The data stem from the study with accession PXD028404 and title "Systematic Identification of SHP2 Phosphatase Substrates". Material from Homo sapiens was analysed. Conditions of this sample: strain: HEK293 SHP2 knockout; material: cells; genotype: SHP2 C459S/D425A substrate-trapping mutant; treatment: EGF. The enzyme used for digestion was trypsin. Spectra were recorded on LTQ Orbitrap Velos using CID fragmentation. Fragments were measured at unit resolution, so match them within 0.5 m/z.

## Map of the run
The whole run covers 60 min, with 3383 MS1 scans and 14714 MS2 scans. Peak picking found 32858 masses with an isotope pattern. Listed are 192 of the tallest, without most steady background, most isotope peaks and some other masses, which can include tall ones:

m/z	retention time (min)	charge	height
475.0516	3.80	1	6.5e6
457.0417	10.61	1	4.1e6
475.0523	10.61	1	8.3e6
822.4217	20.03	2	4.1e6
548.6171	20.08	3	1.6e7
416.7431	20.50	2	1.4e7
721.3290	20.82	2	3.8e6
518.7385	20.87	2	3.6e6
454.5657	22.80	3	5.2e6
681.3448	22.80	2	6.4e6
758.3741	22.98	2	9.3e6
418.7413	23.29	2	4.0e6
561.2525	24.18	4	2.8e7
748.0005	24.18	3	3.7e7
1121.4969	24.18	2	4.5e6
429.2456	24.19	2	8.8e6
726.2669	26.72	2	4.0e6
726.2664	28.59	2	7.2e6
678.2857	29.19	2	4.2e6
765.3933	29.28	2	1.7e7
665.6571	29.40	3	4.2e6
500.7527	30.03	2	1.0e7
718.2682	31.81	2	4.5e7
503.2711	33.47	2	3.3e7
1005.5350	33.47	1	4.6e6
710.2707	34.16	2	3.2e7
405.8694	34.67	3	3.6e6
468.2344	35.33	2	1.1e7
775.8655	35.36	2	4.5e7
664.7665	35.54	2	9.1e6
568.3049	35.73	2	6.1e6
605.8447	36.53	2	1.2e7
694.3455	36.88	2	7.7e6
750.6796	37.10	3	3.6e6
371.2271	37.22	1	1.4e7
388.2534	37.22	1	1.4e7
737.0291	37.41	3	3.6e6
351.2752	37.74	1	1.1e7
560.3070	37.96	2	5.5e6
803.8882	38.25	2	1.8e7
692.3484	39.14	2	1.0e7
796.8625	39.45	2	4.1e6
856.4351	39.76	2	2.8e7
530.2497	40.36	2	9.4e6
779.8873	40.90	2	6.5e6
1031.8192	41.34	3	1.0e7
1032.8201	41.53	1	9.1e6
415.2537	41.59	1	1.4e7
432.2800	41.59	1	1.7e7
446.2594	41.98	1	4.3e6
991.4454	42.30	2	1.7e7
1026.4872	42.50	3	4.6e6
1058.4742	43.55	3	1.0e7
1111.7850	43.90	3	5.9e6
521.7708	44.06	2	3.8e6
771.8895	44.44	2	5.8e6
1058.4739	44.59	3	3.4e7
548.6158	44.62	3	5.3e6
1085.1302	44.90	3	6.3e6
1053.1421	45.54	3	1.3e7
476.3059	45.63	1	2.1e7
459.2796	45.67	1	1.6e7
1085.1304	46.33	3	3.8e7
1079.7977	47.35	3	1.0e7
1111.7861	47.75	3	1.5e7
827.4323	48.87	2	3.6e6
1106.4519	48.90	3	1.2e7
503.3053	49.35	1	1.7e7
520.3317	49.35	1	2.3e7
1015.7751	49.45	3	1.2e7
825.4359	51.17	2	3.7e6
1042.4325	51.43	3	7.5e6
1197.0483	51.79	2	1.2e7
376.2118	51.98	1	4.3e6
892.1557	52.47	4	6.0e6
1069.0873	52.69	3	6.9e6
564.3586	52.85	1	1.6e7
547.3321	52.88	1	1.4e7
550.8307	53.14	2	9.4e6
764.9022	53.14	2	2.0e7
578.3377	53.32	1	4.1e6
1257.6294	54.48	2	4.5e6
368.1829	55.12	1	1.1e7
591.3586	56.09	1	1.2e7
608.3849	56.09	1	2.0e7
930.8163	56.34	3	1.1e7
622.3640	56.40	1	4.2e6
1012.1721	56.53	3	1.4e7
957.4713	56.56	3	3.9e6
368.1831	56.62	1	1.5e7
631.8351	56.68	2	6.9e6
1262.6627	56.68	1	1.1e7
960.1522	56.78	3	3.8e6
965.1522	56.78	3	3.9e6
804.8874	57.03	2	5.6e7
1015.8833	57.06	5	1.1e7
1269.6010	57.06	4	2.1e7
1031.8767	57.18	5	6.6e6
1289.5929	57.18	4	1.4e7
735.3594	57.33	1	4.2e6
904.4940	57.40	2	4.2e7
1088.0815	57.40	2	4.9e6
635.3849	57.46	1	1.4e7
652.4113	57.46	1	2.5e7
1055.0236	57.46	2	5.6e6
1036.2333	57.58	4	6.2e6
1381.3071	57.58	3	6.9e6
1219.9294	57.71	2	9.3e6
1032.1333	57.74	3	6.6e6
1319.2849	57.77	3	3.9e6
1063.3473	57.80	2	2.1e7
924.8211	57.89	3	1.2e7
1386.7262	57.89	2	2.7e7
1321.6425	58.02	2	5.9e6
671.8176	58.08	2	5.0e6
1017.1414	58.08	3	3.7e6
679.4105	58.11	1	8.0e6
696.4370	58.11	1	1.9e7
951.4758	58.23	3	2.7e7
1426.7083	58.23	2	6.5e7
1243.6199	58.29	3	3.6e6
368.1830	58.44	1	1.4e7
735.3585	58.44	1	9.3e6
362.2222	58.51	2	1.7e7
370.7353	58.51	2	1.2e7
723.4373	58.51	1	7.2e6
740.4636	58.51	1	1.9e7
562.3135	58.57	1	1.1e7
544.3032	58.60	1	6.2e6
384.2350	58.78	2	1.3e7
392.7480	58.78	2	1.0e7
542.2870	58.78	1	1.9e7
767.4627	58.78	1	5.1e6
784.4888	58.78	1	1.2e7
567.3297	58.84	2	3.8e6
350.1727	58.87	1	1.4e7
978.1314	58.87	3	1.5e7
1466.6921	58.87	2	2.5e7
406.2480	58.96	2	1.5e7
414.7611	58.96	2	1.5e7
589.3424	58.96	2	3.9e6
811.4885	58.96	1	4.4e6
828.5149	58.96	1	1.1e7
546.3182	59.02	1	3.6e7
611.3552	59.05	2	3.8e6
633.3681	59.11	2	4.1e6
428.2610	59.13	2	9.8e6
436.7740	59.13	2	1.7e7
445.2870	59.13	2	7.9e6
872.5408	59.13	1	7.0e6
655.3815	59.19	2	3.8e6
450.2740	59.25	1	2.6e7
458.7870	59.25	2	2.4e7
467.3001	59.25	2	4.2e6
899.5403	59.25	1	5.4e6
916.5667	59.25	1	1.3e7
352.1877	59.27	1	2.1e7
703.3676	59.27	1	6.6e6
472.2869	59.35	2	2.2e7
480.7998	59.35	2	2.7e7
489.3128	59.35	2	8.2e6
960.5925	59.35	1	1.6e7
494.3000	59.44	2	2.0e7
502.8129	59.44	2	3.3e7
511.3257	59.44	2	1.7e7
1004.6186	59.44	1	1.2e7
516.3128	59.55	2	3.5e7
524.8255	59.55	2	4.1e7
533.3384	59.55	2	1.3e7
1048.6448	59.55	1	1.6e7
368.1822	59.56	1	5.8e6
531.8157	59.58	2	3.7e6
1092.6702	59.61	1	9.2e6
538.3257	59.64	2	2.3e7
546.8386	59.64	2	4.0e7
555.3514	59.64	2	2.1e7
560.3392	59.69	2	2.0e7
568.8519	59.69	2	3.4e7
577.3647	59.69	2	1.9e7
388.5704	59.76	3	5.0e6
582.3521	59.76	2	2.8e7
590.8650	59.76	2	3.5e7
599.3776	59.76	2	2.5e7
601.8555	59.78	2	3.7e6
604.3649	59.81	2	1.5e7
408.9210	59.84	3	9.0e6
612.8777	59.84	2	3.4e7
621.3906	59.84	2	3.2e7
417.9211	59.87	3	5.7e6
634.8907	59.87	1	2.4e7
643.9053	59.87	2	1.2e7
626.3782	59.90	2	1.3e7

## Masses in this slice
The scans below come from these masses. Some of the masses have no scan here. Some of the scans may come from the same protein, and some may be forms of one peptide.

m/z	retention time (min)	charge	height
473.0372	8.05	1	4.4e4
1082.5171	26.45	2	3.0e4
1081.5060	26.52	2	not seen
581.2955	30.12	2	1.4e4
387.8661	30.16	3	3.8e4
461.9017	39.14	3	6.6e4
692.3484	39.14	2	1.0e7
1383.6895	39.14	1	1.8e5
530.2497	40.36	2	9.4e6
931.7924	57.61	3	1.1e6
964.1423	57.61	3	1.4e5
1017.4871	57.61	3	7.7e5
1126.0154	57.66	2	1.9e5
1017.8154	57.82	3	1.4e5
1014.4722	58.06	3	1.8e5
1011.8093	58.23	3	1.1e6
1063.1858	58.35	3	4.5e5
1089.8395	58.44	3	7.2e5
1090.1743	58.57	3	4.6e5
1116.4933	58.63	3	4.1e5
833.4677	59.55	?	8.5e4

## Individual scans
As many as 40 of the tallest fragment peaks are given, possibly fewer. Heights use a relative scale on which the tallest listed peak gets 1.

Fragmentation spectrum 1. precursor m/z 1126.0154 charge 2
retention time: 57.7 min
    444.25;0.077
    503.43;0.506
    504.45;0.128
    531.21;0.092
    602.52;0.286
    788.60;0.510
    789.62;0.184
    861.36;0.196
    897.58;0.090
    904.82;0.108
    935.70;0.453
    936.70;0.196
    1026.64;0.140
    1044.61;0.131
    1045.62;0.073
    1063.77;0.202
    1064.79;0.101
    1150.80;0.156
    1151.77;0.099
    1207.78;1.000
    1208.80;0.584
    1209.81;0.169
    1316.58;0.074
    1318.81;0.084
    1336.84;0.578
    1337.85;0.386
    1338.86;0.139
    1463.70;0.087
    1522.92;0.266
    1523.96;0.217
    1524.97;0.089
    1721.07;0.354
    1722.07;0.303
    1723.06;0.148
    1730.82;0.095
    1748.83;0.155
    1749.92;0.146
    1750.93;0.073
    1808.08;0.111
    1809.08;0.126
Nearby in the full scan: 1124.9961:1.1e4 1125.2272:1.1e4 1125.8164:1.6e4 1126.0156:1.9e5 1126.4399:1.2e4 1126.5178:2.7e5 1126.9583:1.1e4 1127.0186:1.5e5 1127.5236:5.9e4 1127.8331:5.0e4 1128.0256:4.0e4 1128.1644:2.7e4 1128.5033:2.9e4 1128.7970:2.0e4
Ions assigned:
ion	m/z
y4	503.43
y5 +V	602.52
y6 +W	788.60
y7 +F	935.70
y8 +Q	1063.77
y9 +S	1150.80
y10 +G	1207.78
y11 +E	1336.84
y12 +W	1522.92
y14 +PT	1721.07
y14^2+	861.36
y15 +S	1808.08
y15^2+	904.82
b3 +SLY[Phospho]	444.25
b4 +S	531.21
b8	1044.61
b11 +GSQ	1316.58
b12 +F	1463.70
b14 +WV	1748.83
y11-H2O	1318.81
b7-H2O	897.58
b14-H2O	1730.82
y4 isotope	504.45
y6 isotope	789.62
y7 isotope	936.70
y8 isotope	1064.79
y9 isotope	1151.77
y10 isotope	1208.80
y11 isotope	1337.85
y12 isotope	1523.96
y14 isotope	1722.07
b14 isotope	1749.92
y15 isotope	1809.08
Proposed peptide: SLY[Phospho]SPTWEGSQFWVTVQR - 95%

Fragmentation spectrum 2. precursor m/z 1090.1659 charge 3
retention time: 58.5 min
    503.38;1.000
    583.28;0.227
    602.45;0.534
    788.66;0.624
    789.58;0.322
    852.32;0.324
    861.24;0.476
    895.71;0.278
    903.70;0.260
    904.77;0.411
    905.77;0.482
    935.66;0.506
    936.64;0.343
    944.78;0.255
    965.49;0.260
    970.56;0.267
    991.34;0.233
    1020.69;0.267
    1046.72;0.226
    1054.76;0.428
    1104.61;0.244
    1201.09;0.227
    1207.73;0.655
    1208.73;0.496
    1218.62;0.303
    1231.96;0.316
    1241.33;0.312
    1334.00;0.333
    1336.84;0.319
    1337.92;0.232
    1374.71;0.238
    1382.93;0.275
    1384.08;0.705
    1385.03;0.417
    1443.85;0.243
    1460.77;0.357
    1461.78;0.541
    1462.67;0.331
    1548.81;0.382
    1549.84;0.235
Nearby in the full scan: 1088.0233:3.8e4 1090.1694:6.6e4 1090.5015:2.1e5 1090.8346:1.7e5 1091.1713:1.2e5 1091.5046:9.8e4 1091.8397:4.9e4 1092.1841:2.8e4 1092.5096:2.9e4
Compared with scan 1, this peptide measures about 1017.46 Da heavier. Recurring here: that scan's y4, y5, y6, y7, y10, y11 and y14^2+. Moved by the same mass: scan 1's b4 to 1548.81 (b13 here).
Ions assigned:
ion	m/z
y4	503.38
y5 +V	602.45
y6 +W	788.66
y7 +F	935.66
y10 +GSQ	1207.73
y11 +E	1336.84
y14^2+ +PTW	861.24
y15^2+ +S[Phospho]	944.78
b8	903.70
b11 +N[Deamidated]SL	1218.62
b13 +YS[Phospho]	1548.81
b21^2+	1241.33
b22^2+ +W	1334.00
b23^2+ +V	1384.08
y8-NH3	1046.72
y15-H3PO4^2+	895.71
b19-H3PO4^2+	1054.76
b23-H2O^2+	1374.71
y6 isotope	789.58
y7 isotope	936.64
y10 isotope	1208.73
y11 isotope	1337.92
b13 isotope	1549.84
Proposed peptide: LSALEM[Oxidation]LEN[Deamidated]SLYS[Phospho]PTWEGSQFWVTVQR - 70% or LSALEM[Oxidation]LENSLYS[Phospho]PTWEGSQ[Deamidated]FWVTVQR - 15%

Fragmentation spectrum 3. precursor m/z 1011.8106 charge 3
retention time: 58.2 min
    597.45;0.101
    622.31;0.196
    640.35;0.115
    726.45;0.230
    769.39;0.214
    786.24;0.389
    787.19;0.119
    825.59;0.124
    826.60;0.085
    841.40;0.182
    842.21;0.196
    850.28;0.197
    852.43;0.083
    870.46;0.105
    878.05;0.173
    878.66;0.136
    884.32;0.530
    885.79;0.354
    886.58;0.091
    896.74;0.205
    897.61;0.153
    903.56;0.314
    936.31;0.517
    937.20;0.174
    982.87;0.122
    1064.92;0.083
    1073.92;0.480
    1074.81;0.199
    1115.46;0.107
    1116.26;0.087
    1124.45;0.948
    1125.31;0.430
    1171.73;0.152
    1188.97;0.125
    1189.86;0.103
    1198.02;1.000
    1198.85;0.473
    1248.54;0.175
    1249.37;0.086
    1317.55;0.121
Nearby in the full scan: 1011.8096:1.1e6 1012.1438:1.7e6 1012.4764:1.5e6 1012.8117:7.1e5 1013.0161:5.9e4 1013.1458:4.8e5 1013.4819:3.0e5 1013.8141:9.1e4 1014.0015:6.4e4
Ions assigned:
ion	m/z
y5	597.45
y6 +E	726.45
y7 +V	825.59
y8 +A	896.74
y10 +FQ	1171.73
y14^2+	786.24
y15^2+ +Q	850.28
y16^2+ +A	885.79
y17^2+ +T	936.31
y19^2+ +FQ	1073.92
y20^2+ +T	1124.45
y21^2+ +F	1198.02
y22^2+ +T	1248.54
b7	640.35
y8-H2O	878.66
b7-H2O	622.31
b8-H2O	769.39
b9-H2O	870.46
b13-H2O	1317.55
y7 isotope	826.60
Proposed peptide: C[Pyro-carbamidomethyl]PSGPGTFTFQTAQGNDIFQAVETAIHR - 35%

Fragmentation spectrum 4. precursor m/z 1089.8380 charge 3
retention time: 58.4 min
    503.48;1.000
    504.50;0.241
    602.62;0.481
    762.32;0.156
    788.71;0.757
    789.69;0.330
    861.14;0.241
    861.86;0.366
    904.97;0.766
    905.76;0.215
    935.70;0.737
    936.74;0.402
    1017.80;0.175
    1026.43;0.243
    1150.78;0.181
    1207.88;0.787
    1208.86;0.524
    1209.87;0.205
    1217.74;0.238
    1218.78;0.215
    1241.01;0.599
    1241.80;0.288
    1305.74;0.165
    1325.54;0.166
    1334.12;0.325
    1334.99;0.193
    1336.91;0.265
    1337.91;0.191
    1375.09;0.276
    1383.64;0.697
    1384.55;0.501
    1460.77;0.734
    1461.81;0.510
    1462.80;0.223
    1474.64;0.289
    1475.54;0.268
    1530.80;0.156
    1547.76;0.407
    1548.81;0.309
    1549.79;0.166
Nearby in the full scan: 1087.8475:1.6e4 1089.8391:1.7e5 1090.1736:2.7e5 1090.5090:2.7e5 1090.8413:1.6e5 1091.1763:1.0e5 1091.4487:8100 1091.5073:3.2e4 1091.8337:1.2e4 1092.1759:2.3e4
Ions assigned:
ion	m/z
y4	503.48
y5 +V	602.62
y6 +W	788.71
y7 +F	935.70
y9 +SQ	1150.78
y10 +G	1207.88
y11 +E	1336.91
y12^2+ +W	762.32
y14^2+ +PT	861.14
y16^2+ +YS[Phospho]	1026.43
b9	1017.80
b11 +SL	1217.74
b21^2+	1241.01
b25-H2O^2+	1474.64
y4 isotope	504.50
y6 isotope	789.69
y7 isotope	936.74
y10 isotope	1208.86
b11 isotope	1218.78
y11 isotope	1337.91
Proposed peptide: LSALEM[Oxidation]LENSLYS[Phospho]PTWEGSQFWVTVQR - 45% or LSALEM[Oxidation]LENS[Phospho]LYSPTWEGSQFWVTVQR - 20% or LS[Phospho]ALEM[Oxidation]LENSLYSPTWEGSQFWVTVQR - 15% or LSALEM[Oxidation]LENSLY[Phospho]SPTWEGSQFWVTVQR - 5%

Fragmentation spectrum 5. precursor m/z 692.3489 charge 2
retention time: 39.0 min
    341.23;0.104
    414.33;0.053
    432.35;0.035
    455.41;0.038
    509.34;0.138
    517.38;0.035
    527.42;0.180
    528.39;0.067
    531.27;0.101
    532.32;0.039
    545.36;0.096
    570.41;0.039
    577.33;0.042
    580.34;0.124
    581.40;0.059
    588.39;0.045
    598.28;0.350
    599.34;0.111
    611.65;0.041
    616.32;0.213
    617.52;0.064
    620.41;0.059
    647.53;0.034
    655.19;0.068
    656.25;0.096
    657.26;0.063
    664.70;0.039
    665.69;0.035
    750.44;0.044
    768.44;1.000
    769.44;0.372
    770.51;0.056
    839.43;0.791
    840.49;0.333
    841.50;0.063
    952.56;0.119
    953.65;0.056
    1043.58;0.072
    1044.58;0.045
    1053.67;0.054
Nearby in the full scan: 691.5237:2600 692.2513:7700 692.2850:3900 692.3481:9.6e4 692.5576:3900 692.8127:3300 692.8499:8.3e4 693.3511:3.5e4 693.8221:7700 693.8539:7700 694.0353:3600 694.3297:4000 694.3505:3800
Ions assigned:
ion	m/z
y3 +PPK	341.23
y4 +N	455.41
y5 +D	570.41
y7 +PT	768.44
y8 +A	839.43
y9 +L	952.56
y10 +T	1053.67
y11^2+ +W	620.41
b4	432.35
b5 +L	545.36
b6 +A	616.32
b10	1043.58
y7-H2O	750.44
b4-H2O	414.33
b6-H2O	598.28
a5	517.38
a6	588.39
y10^2+ or b5-H2O	527.42
b6-H2O isotope	599.34
b6 isotope	617.52
y7 isotope	769.44
y8 isotope	840.49
y9 isotope	953.65
b10 isotope	1044.58
Proposed peptide: GSWTLAPTDNPPK - 99%

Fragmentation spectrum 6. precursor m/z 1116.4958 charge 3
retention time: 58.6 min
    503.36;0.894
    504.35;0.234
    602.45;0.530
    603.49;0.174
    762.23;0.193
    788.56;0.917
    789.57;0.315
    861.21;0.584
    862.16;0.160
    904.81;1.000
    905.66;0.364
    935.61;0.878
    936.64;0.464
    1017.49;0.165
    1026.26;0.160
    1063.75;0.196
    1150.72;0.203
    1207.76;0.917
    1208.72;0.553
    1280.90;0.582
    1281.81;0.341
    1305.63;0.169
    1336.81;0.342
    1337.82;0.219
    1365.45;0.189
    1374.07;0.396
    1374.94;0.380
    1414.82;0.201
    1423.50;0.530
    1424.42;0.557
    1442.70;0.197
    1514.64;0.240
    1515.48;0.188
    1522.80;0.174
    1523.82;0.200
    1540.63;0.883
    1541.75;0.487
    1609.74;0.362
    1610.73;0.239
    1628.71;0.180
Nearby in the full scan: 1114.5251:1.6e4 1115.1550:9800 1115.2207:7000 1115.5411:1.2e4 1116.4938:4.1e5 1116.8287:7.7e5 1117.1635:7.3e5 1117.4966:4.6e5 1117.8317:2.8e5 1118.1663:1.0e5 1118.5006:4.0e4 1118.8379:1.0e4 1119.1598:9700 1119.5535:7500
Ions assigned:
ion	m/z
y4	503.36
y5 +V	602.45
y6 +W	788.56
y7 +F	935.61
y8 +Q	1063.75
y9 +S	1150.72
y10 +G	1207.76
y11 +E	1336.81
y12 +W	1522.80
y12^2+	762.23
y14^2+ +PT	861.21
y15^2+ +S	904.81
b12	1540.63
b21^2+	1280.90
b23^2+ +WV	1423.50
y4 isotope	504.35
y5 isotope	603.49
y6 isotope	789.57
y7 isotope	936.64
y10 isotope	1208.72
y11 isotope	1337.82
b12 isotope	1541.75
Proposed peptide: LS[Phospho]ALEM[Oxidation]LENS[Phospho]LYSPTWEGSQFWVTVQR - 25% or LSALEM[Oxidation]LENS[Phospho]LYS[Phospho]PTWEGSQFWVTVQR - 25% or LSALEM[Oxidation]LENS[Phospho]LY[Phospho]SPTWEGSQFWVTVQR - 20% or LS[Phospho]ALEM[Oxidation]LENSLYS[Phospho]PTWEGSQFWVTVQR - 5%

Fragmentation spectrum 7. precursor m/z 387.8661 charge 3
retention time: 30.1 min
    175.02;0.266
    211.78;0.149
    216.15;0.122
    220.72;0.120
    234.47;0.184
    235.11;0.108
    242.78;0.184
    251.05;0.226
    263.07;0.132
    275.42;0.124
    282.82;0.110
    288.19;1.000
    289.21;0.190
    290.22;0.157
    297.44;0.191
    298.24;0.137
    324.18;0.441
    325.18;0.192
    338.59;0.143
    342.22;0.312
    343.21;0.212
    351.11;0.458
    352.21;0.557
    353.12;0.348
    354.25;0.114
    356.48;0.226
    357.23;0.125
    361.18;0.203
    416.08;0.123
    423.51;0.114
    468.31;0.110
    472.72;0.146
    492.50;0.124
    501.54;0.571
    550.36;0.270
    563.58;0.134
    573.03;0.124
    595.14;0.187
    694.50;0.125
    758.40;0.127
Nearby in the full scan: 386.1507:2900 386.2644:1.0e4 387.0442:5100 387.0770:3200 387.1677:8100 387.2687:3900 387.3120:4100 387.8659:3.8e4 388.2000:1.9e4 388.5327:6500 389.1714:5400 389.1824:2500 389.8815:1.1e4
Ions assigned:
ion	m/z
y1 +R	175.02
y2 +L	288.19
y4 +YV	550.36
y6 +GS	694.50
y7^2+ +H	416.08
y8^2+ +L	472.72
y9^2+ +G	501.54
b4	468.31
b5^2+ +G	263.07
Proposed peptide: C[Carbamidomethyl]GLHGSYVLR - 99%

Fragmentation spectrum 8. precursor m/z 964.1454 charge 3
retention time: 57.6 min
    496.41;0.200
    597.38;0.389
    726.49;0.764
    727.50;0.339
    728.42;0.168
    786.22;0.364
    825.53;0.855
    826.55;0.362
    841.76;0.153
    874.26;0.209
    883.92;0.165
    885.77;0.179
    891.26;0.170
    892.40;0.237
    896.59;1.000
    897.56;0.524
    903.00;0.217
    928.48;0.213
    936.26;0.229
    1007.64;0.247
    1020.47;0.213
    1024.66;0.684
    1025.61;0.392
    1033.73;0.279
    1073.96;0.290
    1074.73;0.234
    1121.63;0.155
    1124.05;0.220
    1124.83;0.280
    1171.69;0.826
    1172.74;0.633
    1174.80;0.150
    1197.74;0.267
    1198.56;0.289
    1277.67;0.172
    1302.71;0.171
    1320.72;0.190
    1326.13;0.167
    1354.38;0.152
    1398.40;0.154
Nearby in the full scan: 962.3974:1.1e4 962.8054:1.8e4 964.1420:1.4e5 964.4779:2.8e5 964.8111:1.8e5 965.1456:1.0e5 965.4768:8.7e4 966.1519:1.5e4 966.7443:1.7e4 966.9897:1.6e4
Ions assigned:
ion	m/z
y4	496.41
y5 +T	597.38
y6 +E	726.49
y7 +V	825.53
y8 +A	896.59
y9 +Q	1024.66
y10 +F	1171.69
y14^2+	786.22
y16^2+ +AQ	885.77
y17^2+ +T	936.26
y20^2+ +TFQ	1124.05
y21^2+ +F	1197.74
y24^3+ +PGT	883.92
y25^3+ +G	903.00
b9	892.40
b10 +Q	1020.47
b11 +T	1121.63
b13 +AQ	1320.72
b20^2+	1033.73
b23^2+ +VET	1198.56
y9-NH3	1007.64
b13-H2O	1302.71
y19^2+ or b21-H2O^2+	1073.96
y6 isotope	727.50
y7 isotope	826.55
y8 isotope	897.56
y9 isotope	1025.61
y10 isotope	1172.74
Proposed peptide: PSGPGTFTFQTAQGNDIFQAVETAIHR - 99%

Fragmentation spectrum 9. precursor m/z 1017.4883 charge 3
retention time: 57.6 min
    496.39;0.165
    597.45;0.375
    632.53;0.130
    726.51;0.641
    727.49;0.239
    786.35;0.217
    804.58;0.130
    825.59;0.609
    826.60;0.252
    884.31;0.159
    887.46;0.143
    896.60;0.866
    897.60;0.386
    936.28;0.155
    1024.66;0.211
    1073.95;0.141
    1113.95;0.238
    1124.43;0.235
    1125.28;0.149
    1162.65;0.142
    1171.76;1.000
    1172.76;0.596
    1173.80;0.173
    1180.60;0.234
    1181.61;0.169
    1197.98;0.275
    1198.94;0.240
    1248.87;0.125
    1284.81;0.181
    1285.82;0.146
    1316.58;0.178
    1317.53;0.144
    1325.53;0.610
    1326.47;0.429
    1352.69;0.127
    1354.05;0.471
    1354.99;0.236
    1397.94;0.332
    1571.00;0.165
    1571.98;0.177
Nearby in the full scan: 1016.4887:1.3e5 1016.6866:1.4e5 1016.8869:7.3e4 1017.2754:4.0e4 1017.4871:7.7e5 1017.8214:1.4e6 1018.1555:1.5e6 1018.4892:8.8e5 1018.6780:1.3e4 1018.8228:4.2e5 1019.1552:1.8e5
Against scan 8, this peptide measures about 160.03 Da heavier. The two peak together, so the shorter may have broken off the longer in the ion source. The peaks in common include that scan's y6, y7, y8, y9, y10, y17^2+, y20^2+ and y21^2+. Shifted by that mass, divided by the ion's charge: scan 8's b10 to 1180.60 (b11 here), b20^2+ to 1113.95 (b21^2+ here).
Ions assigned:
ion	m/z
y4	496.39
y5 +T	597.45
y6 +E	726.51
y7 +V	825.59
y8 +A	896.60
y9 +Q	1024.66
y10 +F	1171.76
y11 +I	1284.81
y14 +GND	1571.00
y17^2+ +TAQ	936.28
y19^2+ +FQ	1073.95
y20^2+ +T	1124.43
y21^2+ +F	1197.98
y24^2+ +PGT	1325.53
y25^2+ +G	1354.05
b8	804.58
b11 +TFQ	1180.60
b13 +TA	1352.69
b21^2+	1113.95
b9-H2O	887.46
b11-H2O	1162.65
y14^2+ or b8-H2O	786.35
y6 isotope	727.49
y8 isotope	897.60
y10 isotope	1172.76
b11 isotope	1181.61
y11 isotope	1285.82
y14 isotope	1571.98
Proposed peptide: C[Carbamidomethyl]PSGPGTFTFQTAQGNDIFQAVETAIHR - 99%

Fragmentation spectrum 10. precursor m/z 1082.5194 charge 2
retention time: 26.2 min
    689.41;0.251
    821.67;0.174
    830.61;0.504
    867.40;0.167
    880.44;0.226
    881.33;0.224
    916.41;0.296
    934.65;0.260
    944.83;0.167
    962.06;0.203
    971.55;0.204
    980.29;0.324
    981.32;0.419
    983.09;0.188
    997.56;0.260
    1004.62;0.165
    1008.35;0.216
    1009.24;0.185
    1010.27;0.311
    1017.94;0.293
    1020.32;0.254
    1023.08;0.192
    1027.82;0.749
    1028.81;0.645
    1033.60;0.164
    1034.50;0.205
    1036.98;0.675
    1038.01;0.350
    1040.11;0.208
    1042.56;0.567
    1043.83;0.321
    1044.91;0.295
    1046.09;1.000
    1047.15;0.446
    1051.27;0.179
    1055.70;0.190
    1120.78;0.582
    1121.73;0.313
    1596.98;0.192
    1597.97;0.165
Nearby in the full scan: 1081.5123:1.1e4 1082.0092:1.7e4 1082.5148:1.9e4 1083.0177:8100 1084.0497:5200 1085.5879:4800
Ions assigned:
ion	m/z
y7	689.41
y10 +SHE	1042.56
y15	1596.98
y19^2+	1017.94
y20^2+ +G	1046.09
b9	934.65
b11 +AD	1120.78
b16^2+	830.61
b19^2+ +VAE	980.29
b11 isotope	1121.73
y15 isotope	1597.97
Proposed peptide: AGQGHDVLRADSHEGEVAEGK isolated at M+2 - 85%

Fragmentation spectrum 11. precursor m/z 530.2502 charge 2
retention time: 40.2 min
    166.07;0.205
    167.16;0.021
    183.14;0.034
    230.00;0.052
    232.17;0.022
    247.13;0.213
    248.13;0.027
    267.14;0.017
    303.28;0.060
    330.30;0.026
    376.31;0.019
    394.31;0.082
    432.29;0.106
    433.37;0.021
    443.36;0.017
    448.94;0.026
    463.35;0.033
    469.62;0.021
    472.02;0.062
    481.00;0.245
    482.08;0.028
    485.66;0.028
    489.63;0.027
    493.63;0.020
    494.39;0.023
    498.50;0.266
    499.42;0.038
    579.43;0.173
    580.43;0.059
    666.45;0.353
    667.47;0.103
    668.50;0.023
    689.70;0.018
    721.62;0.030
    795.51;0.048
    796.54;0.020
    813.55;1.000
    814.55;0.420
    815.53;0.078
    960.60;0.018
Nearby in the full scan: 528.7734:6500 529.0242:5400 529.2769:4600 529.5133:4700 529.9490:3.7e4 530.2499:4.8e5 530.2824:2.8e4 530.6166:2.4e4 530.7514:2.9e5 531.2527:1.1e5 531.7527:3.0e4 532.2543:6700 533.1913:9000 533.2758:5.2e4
Ions assigned:
ion	m/z
y2 +GR	232.17
y3 +A	303.28
y4 +E	432.29
y5 +F	579.43
y6 +S	666.45
y7 +F	813.55
y8^2+ +M[Oxidation]	481.00
b2 +VM[Oxidation]	247.13
b3 +F	394.31
y7-H2O	795.51
b3-H2O	376.31
b4-H2O	463.35
y4 isotope	433.37
y5 isotope	580.43
y6 isotope	667.47
y7 isotope	814.55
Proposed peptide: VM[Oxidation]FSFEAGR - 99%

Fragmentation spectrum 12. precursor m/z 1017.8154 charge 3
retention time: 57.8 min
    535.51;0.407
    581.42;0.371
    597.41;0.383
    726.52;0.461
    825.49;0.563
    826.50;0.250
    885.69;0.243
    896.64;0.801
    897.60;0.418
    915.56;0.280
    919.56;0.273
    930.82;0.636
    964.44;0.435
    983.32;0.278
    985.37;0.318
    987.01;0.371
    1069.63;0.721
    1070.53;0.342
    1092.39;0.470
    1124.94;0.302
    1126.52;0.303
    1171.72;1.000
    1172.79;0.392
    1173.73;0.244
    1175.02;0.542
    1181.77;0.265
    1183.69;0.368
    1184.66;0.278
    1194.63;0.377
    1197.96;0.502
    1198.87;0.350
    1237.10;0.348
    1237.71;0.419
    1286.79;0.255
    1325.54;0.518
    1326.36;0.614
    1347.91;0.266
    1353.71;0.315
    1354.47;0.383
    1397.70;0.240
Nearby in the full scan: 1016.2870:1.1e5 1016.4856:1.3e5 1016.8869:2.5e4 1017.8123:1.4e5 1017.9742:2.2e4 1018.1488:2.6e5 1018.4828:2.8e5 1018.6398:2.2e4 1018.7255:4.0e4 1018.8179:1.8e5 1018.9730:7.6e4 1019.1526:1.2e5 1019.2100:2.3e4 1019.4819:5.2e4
Ions assigned:
ion	m/z
y5	597.41
y6 +E	726.52
y7 +V	825.49
y8 +A	896.64
y10 +FQ	1171.72
y16^2+	885.69
y20^2+	1124.94
y24^2+	1325.54
y25^2+ +G	1354.47
y26^2+ +S	1397.70
b11	1181.77
b13 +TA	1353.71
b20-H2O^2+	1069.63
y7 isotope	826.50
y8 isotope	897.60
y10 isotope	1172.79
Proposed peptide: C[Carbamidomethyl]PSGPGTFTFQ[Deamidated]TAQGNDIFQAVETAIHR - 35% or C[Carbamidomethyl]PSGPGTFTFQTAQGN[Deamidated]DIFQAVETAIHR - 25% or C[Carbamidomethyl]PSGPGTFTFQTAQ[Deamidated]GNDIFQAVETAIHR - 15% or C[Carbamidomethyl]PSGPGTFTFQTAQGNDIFQ[Deamidated]AVETAIHR - 10%

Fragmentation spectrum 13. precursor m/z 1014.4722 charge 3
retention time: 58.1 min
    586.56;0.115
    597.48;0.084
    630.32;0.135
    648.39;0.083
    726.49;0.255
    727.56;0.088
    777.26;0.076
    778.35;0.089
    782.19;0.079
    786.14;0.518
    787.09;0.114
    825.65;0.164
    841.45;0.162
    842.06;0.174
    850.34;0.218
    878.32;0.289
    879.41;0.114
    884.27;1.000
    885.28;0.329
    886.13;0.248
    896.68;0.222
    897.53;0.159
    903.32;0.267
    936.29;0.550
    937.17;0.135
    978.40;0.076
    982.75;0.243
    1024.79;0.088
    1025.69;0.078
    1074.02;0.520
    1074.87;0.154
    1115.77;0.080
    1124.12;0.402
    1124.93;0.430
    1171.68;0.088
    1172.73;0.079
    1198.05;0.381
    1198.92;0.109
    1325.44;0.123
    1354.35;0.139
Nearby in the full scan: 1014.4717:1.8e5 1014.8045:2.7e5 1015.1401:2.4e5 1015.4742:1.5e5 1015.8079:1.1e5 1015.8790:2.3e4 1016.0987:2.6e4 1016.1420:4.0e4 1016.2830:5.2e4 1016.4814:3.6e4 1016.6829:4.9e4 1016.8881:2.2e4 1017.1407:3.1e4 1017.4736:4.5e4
Ions assigned:
ion	m/z
y5	597.48
y6 +E	726.49
y7 +V	825.65
y8 +A	896.68
y9 +Q	1024.79
y14^2+	786.14
y15^2+ +Q	850.34
y20^2+	1124.12
y21^2+ +F	1198.05
y24^2+ +PGT	1325.44
y24^3+	884.27
b7	648.39
b7-H2O	630.32
y10^2+ or b11^2+	586.56
y17^2+ or b18^2+	936.29
y10 or b11	1171.68
y6 isotope	727.56
y8 isotope	897.53
Proposed peptide: C[Trioxidation]PSGPGTFTFQTAQGNDIFQAVETAIHR - 35%

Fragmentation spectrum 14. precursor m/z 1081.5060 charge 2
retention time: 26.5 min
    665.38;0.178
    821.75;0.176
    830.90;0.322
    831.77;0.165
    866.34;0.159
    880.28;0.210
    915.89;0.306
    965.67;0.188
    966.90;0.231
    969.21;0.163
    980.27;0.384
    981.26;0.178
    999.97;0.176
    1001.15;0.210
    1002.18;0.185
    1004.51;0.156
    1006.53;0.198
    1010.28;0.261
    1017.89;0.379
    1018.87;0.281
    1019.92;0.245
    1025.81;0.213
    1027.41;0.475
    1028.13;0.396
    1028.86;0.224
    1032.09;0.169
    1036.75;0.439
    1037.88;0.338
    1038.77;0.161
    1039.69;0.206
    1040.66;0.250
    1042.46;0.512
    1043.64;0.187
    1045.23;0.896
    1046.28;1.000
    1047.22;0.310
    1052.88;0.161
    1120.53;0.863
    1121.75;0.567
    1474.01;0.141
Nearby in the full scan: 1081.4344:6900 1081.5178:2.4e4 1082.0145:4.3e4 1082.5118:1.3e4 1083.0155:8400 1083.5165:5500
Ions assigned:
ion	m/z
y10	1042.46
y19^2+	1017.89
y20^2+ +G	1046.28
b7	665.38
b11	1120.53
b19^2+	980.27
y10 isotope	1043.64
Proposed peptide: AGQGHDVLRADSHEGEVAEGK - 90%

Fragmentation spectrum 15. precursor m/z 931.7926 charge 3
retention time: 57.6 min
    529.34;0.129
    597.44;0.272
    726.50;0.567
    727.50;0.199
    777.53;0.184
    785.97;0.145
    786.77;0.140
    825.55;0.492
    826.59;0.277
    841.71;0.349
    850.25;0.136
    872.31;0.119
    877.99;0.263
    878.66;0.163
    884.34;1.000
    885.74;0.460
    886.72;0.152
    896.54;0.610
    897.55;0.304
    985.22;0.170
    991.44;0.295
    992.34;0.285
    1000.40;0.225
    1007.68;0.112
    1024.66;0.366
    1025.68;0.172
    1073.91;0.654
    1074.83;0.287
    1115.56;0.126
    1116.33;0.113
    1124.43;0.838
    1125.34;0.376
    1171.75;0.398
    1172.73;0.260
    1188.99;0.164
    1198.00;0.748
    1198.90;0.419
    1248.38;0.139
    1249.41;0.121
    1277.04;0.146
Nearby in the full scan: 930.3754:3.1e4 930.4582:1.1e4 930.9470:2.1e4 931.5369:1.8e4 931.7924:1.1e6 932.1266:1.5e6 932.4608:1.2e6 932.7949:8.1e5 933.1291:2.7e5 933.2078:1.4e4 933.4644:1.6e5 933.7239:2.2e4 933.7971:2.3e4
Relative to scan 8, this peptide measures about 97.06 Da lighter. The two peak together, so the shorter may have broken off the longer in the ion source. Shared peaks include that scan's y6, y7, y8, y9, y10, y14^2+, y20^2+ and y21^2+. Moved by the same mass, divided by the ion's charge: that scan's b20^2+ to 985.22 (b19^2+ here).
Ions assigned:
ion	m/z
y5	597.44
y6 +E	726.50
y7 +V	825.55
y8 +A	896.54
y9 +Q	1024.66
y10 +F	1171.75
y14^2+	785.97
y15^2+ +Q	850.25
y18^2+ +QTA	1000.40
y19^2+ +F	1073.91
y20^2+ +T	1124.43
y21^2+ +F	1198.00
y22^2+ +T	1248.38
y23^2+ +G	1277.04
b19^2+	985.22
b6-H2O	529.34
y16^2+ or b17^2+	885.74
y9-NH3 or b10-NH3	1007.68
y6 isotope	727.50
y7 isotope	826.59
y8 isotope	897.55
y9 isotope	1025.68
y10 isotope	1172.73
Proposed peptide: SGPGTFTFQTAQGNDIFQAVETAIHR - 99%

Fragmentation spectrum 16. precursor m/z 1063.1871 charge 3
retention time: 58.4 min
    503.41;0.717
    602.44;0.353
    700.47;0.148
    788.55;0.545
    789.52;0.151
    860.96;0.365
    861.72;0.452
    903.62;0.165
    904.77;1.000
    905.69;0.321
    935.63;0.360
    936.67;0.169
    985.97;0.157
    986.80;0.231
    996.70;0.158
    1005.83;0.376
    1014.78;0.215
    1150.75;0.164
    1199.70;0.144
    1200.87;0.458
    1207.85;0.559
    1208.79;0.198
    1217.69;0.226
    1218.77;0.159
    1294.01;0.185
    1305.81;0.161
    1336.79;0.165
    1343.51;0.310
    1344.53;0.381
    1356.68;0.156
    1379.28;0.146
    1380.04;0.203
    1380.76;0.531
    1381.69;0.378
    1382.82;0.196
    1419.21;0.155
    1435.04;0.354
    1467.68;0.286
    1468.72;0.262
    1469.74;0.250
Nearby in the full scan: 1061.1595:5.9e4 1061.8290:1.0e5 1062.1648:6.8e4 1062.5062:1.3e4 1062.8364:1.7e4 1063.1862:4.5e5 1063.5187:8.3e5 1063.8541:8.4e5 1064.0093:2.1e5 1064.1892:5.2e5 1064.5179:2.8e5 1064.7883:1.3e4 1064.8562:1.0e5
Relative to scan 1, the neutral mass is about 936.52 Da heavier. Shared peaks include scan 1's y4, y5, y6, y7, y9, y11, y14^2+ and y15^2+. Moved by the same mass: that scan's b3 to 1380.76 (b12 here), b4 to 1467.68 (b13 here).
Ions assigned:
ion	m/z
y4	503.41
y5 +V	602.44
y6 +W	788.55
y7 +F	935.63
y9 +SQ	1150.75
y11 +EG	1336.79
y14^2+ +PTW	860.96
y15^2+ +S	904.77
y16^2+ +Y	985.97
b8	903.62
b11 +NSL	1217.69
b12 +Y	1380.76
b13 +S	1467.68
b21^2+	1200.87
b22^2+ +W	1294.01
b23^2+ +V	1343.51
b11-H2O	1199.70
y20^2+ or y10	1207.85
y6 isotope	789.52
y7 isotope	936.67
b11 isotope	1218.77
b12 isotope	1381.69
b13 isotope	1468.72
Proposed peptide: LSALEM[Oxidation]LENSLYSPTWEGSQFWVTVQR - 90%

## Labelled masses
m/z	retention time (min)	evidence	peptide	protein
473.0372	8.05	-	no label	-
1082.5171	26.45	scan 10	AGQGHDVLRADSHEGEVAEGK isolated at M+2	DOK1
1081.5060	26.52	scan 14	AGQGHDVLRADSHEGEVAEGK	DOK1
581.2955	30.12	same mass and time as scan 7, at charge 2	C[Carbamidomethyl]GLHGSYVLR	DOK1
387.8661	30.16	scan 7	C[Carbamidomethyl]GLHGSYVLR	DOK1
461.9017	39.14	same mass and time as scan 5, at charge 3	GSWTLAPTDNPPK	DOK1
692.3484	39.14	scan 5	GSWTLAPTDNPPK	DOK1
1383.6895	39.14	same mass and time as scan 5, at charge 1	GSWTLAPTDNPPK	DOK1
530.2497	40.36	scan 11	VM[Oxidation]FSFEAGR	DOK1
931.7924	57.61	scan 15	SGPGTFTFQTAQGNDIFQAVETAIHR	DOK1
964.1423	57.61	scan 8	PSGPGTFTFQTAQGNDIFQAVETAIHR	DOK1
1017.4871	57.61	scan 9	C[Carbamidomethyl]PSGPGTFTFQTAQGNDIFQAVETAIHR	DOK1
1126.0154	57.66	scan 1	SLY[Phospho]SPTWEGSQFWVTVQR	DOK1
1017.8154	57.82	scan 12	C[Carbamidomethyl]PSGPGTFTFQ[Deamidated]TAQGNDIFQAVETAIHR (only a guess)	DOK1, if the peptide is right
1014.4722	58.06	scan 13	C[Trioxidation]PSGPGTFTFQTAQGNDIFQAVETAIHR (only a guess)	DOK1, if the peptide is right
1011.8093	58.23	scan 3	C[Pyro-carbamidomethyl]PSGPGTFTFQTAQGNDIFQAVETAIHR (only a guess)	DOK1, if the peptide is right
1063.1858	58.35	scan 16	LSALEM[Oxidation]LENSLYSPTWEGSQFWVTVQR	DOK1
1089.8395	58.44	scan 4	LSALEM[Oxidation]LENSLYS[Phospho]PTWEGSQFWVTVQR (site uncertain)	DOK1
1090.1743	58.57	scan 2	LSALEM[Oxidation]LEN[Deamidated]SLYS[Phospho]PTWEGSQFWVTVQR (uncertain)	DOK1
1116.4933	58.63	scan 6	LS[Phospho]ALEM[Oxidation]LENS[Phospho]LYSPTWEGSQFWVTVQR (only a guess)	DOK1, if the peptide is right
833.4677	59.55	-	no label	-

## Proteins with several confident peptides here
- Scans 1, 2, 4, 5, 7, 8, 9, 10, 11, 14, 15 and 16: 9 peptides of Docking protein 1 (DOK1, Q99704). These scans cover residues 122-161, 168-177, 214-222, 224-251 and 258-278 of its 481 residues. Scans 3, 6, 12 and 13 may belong here too.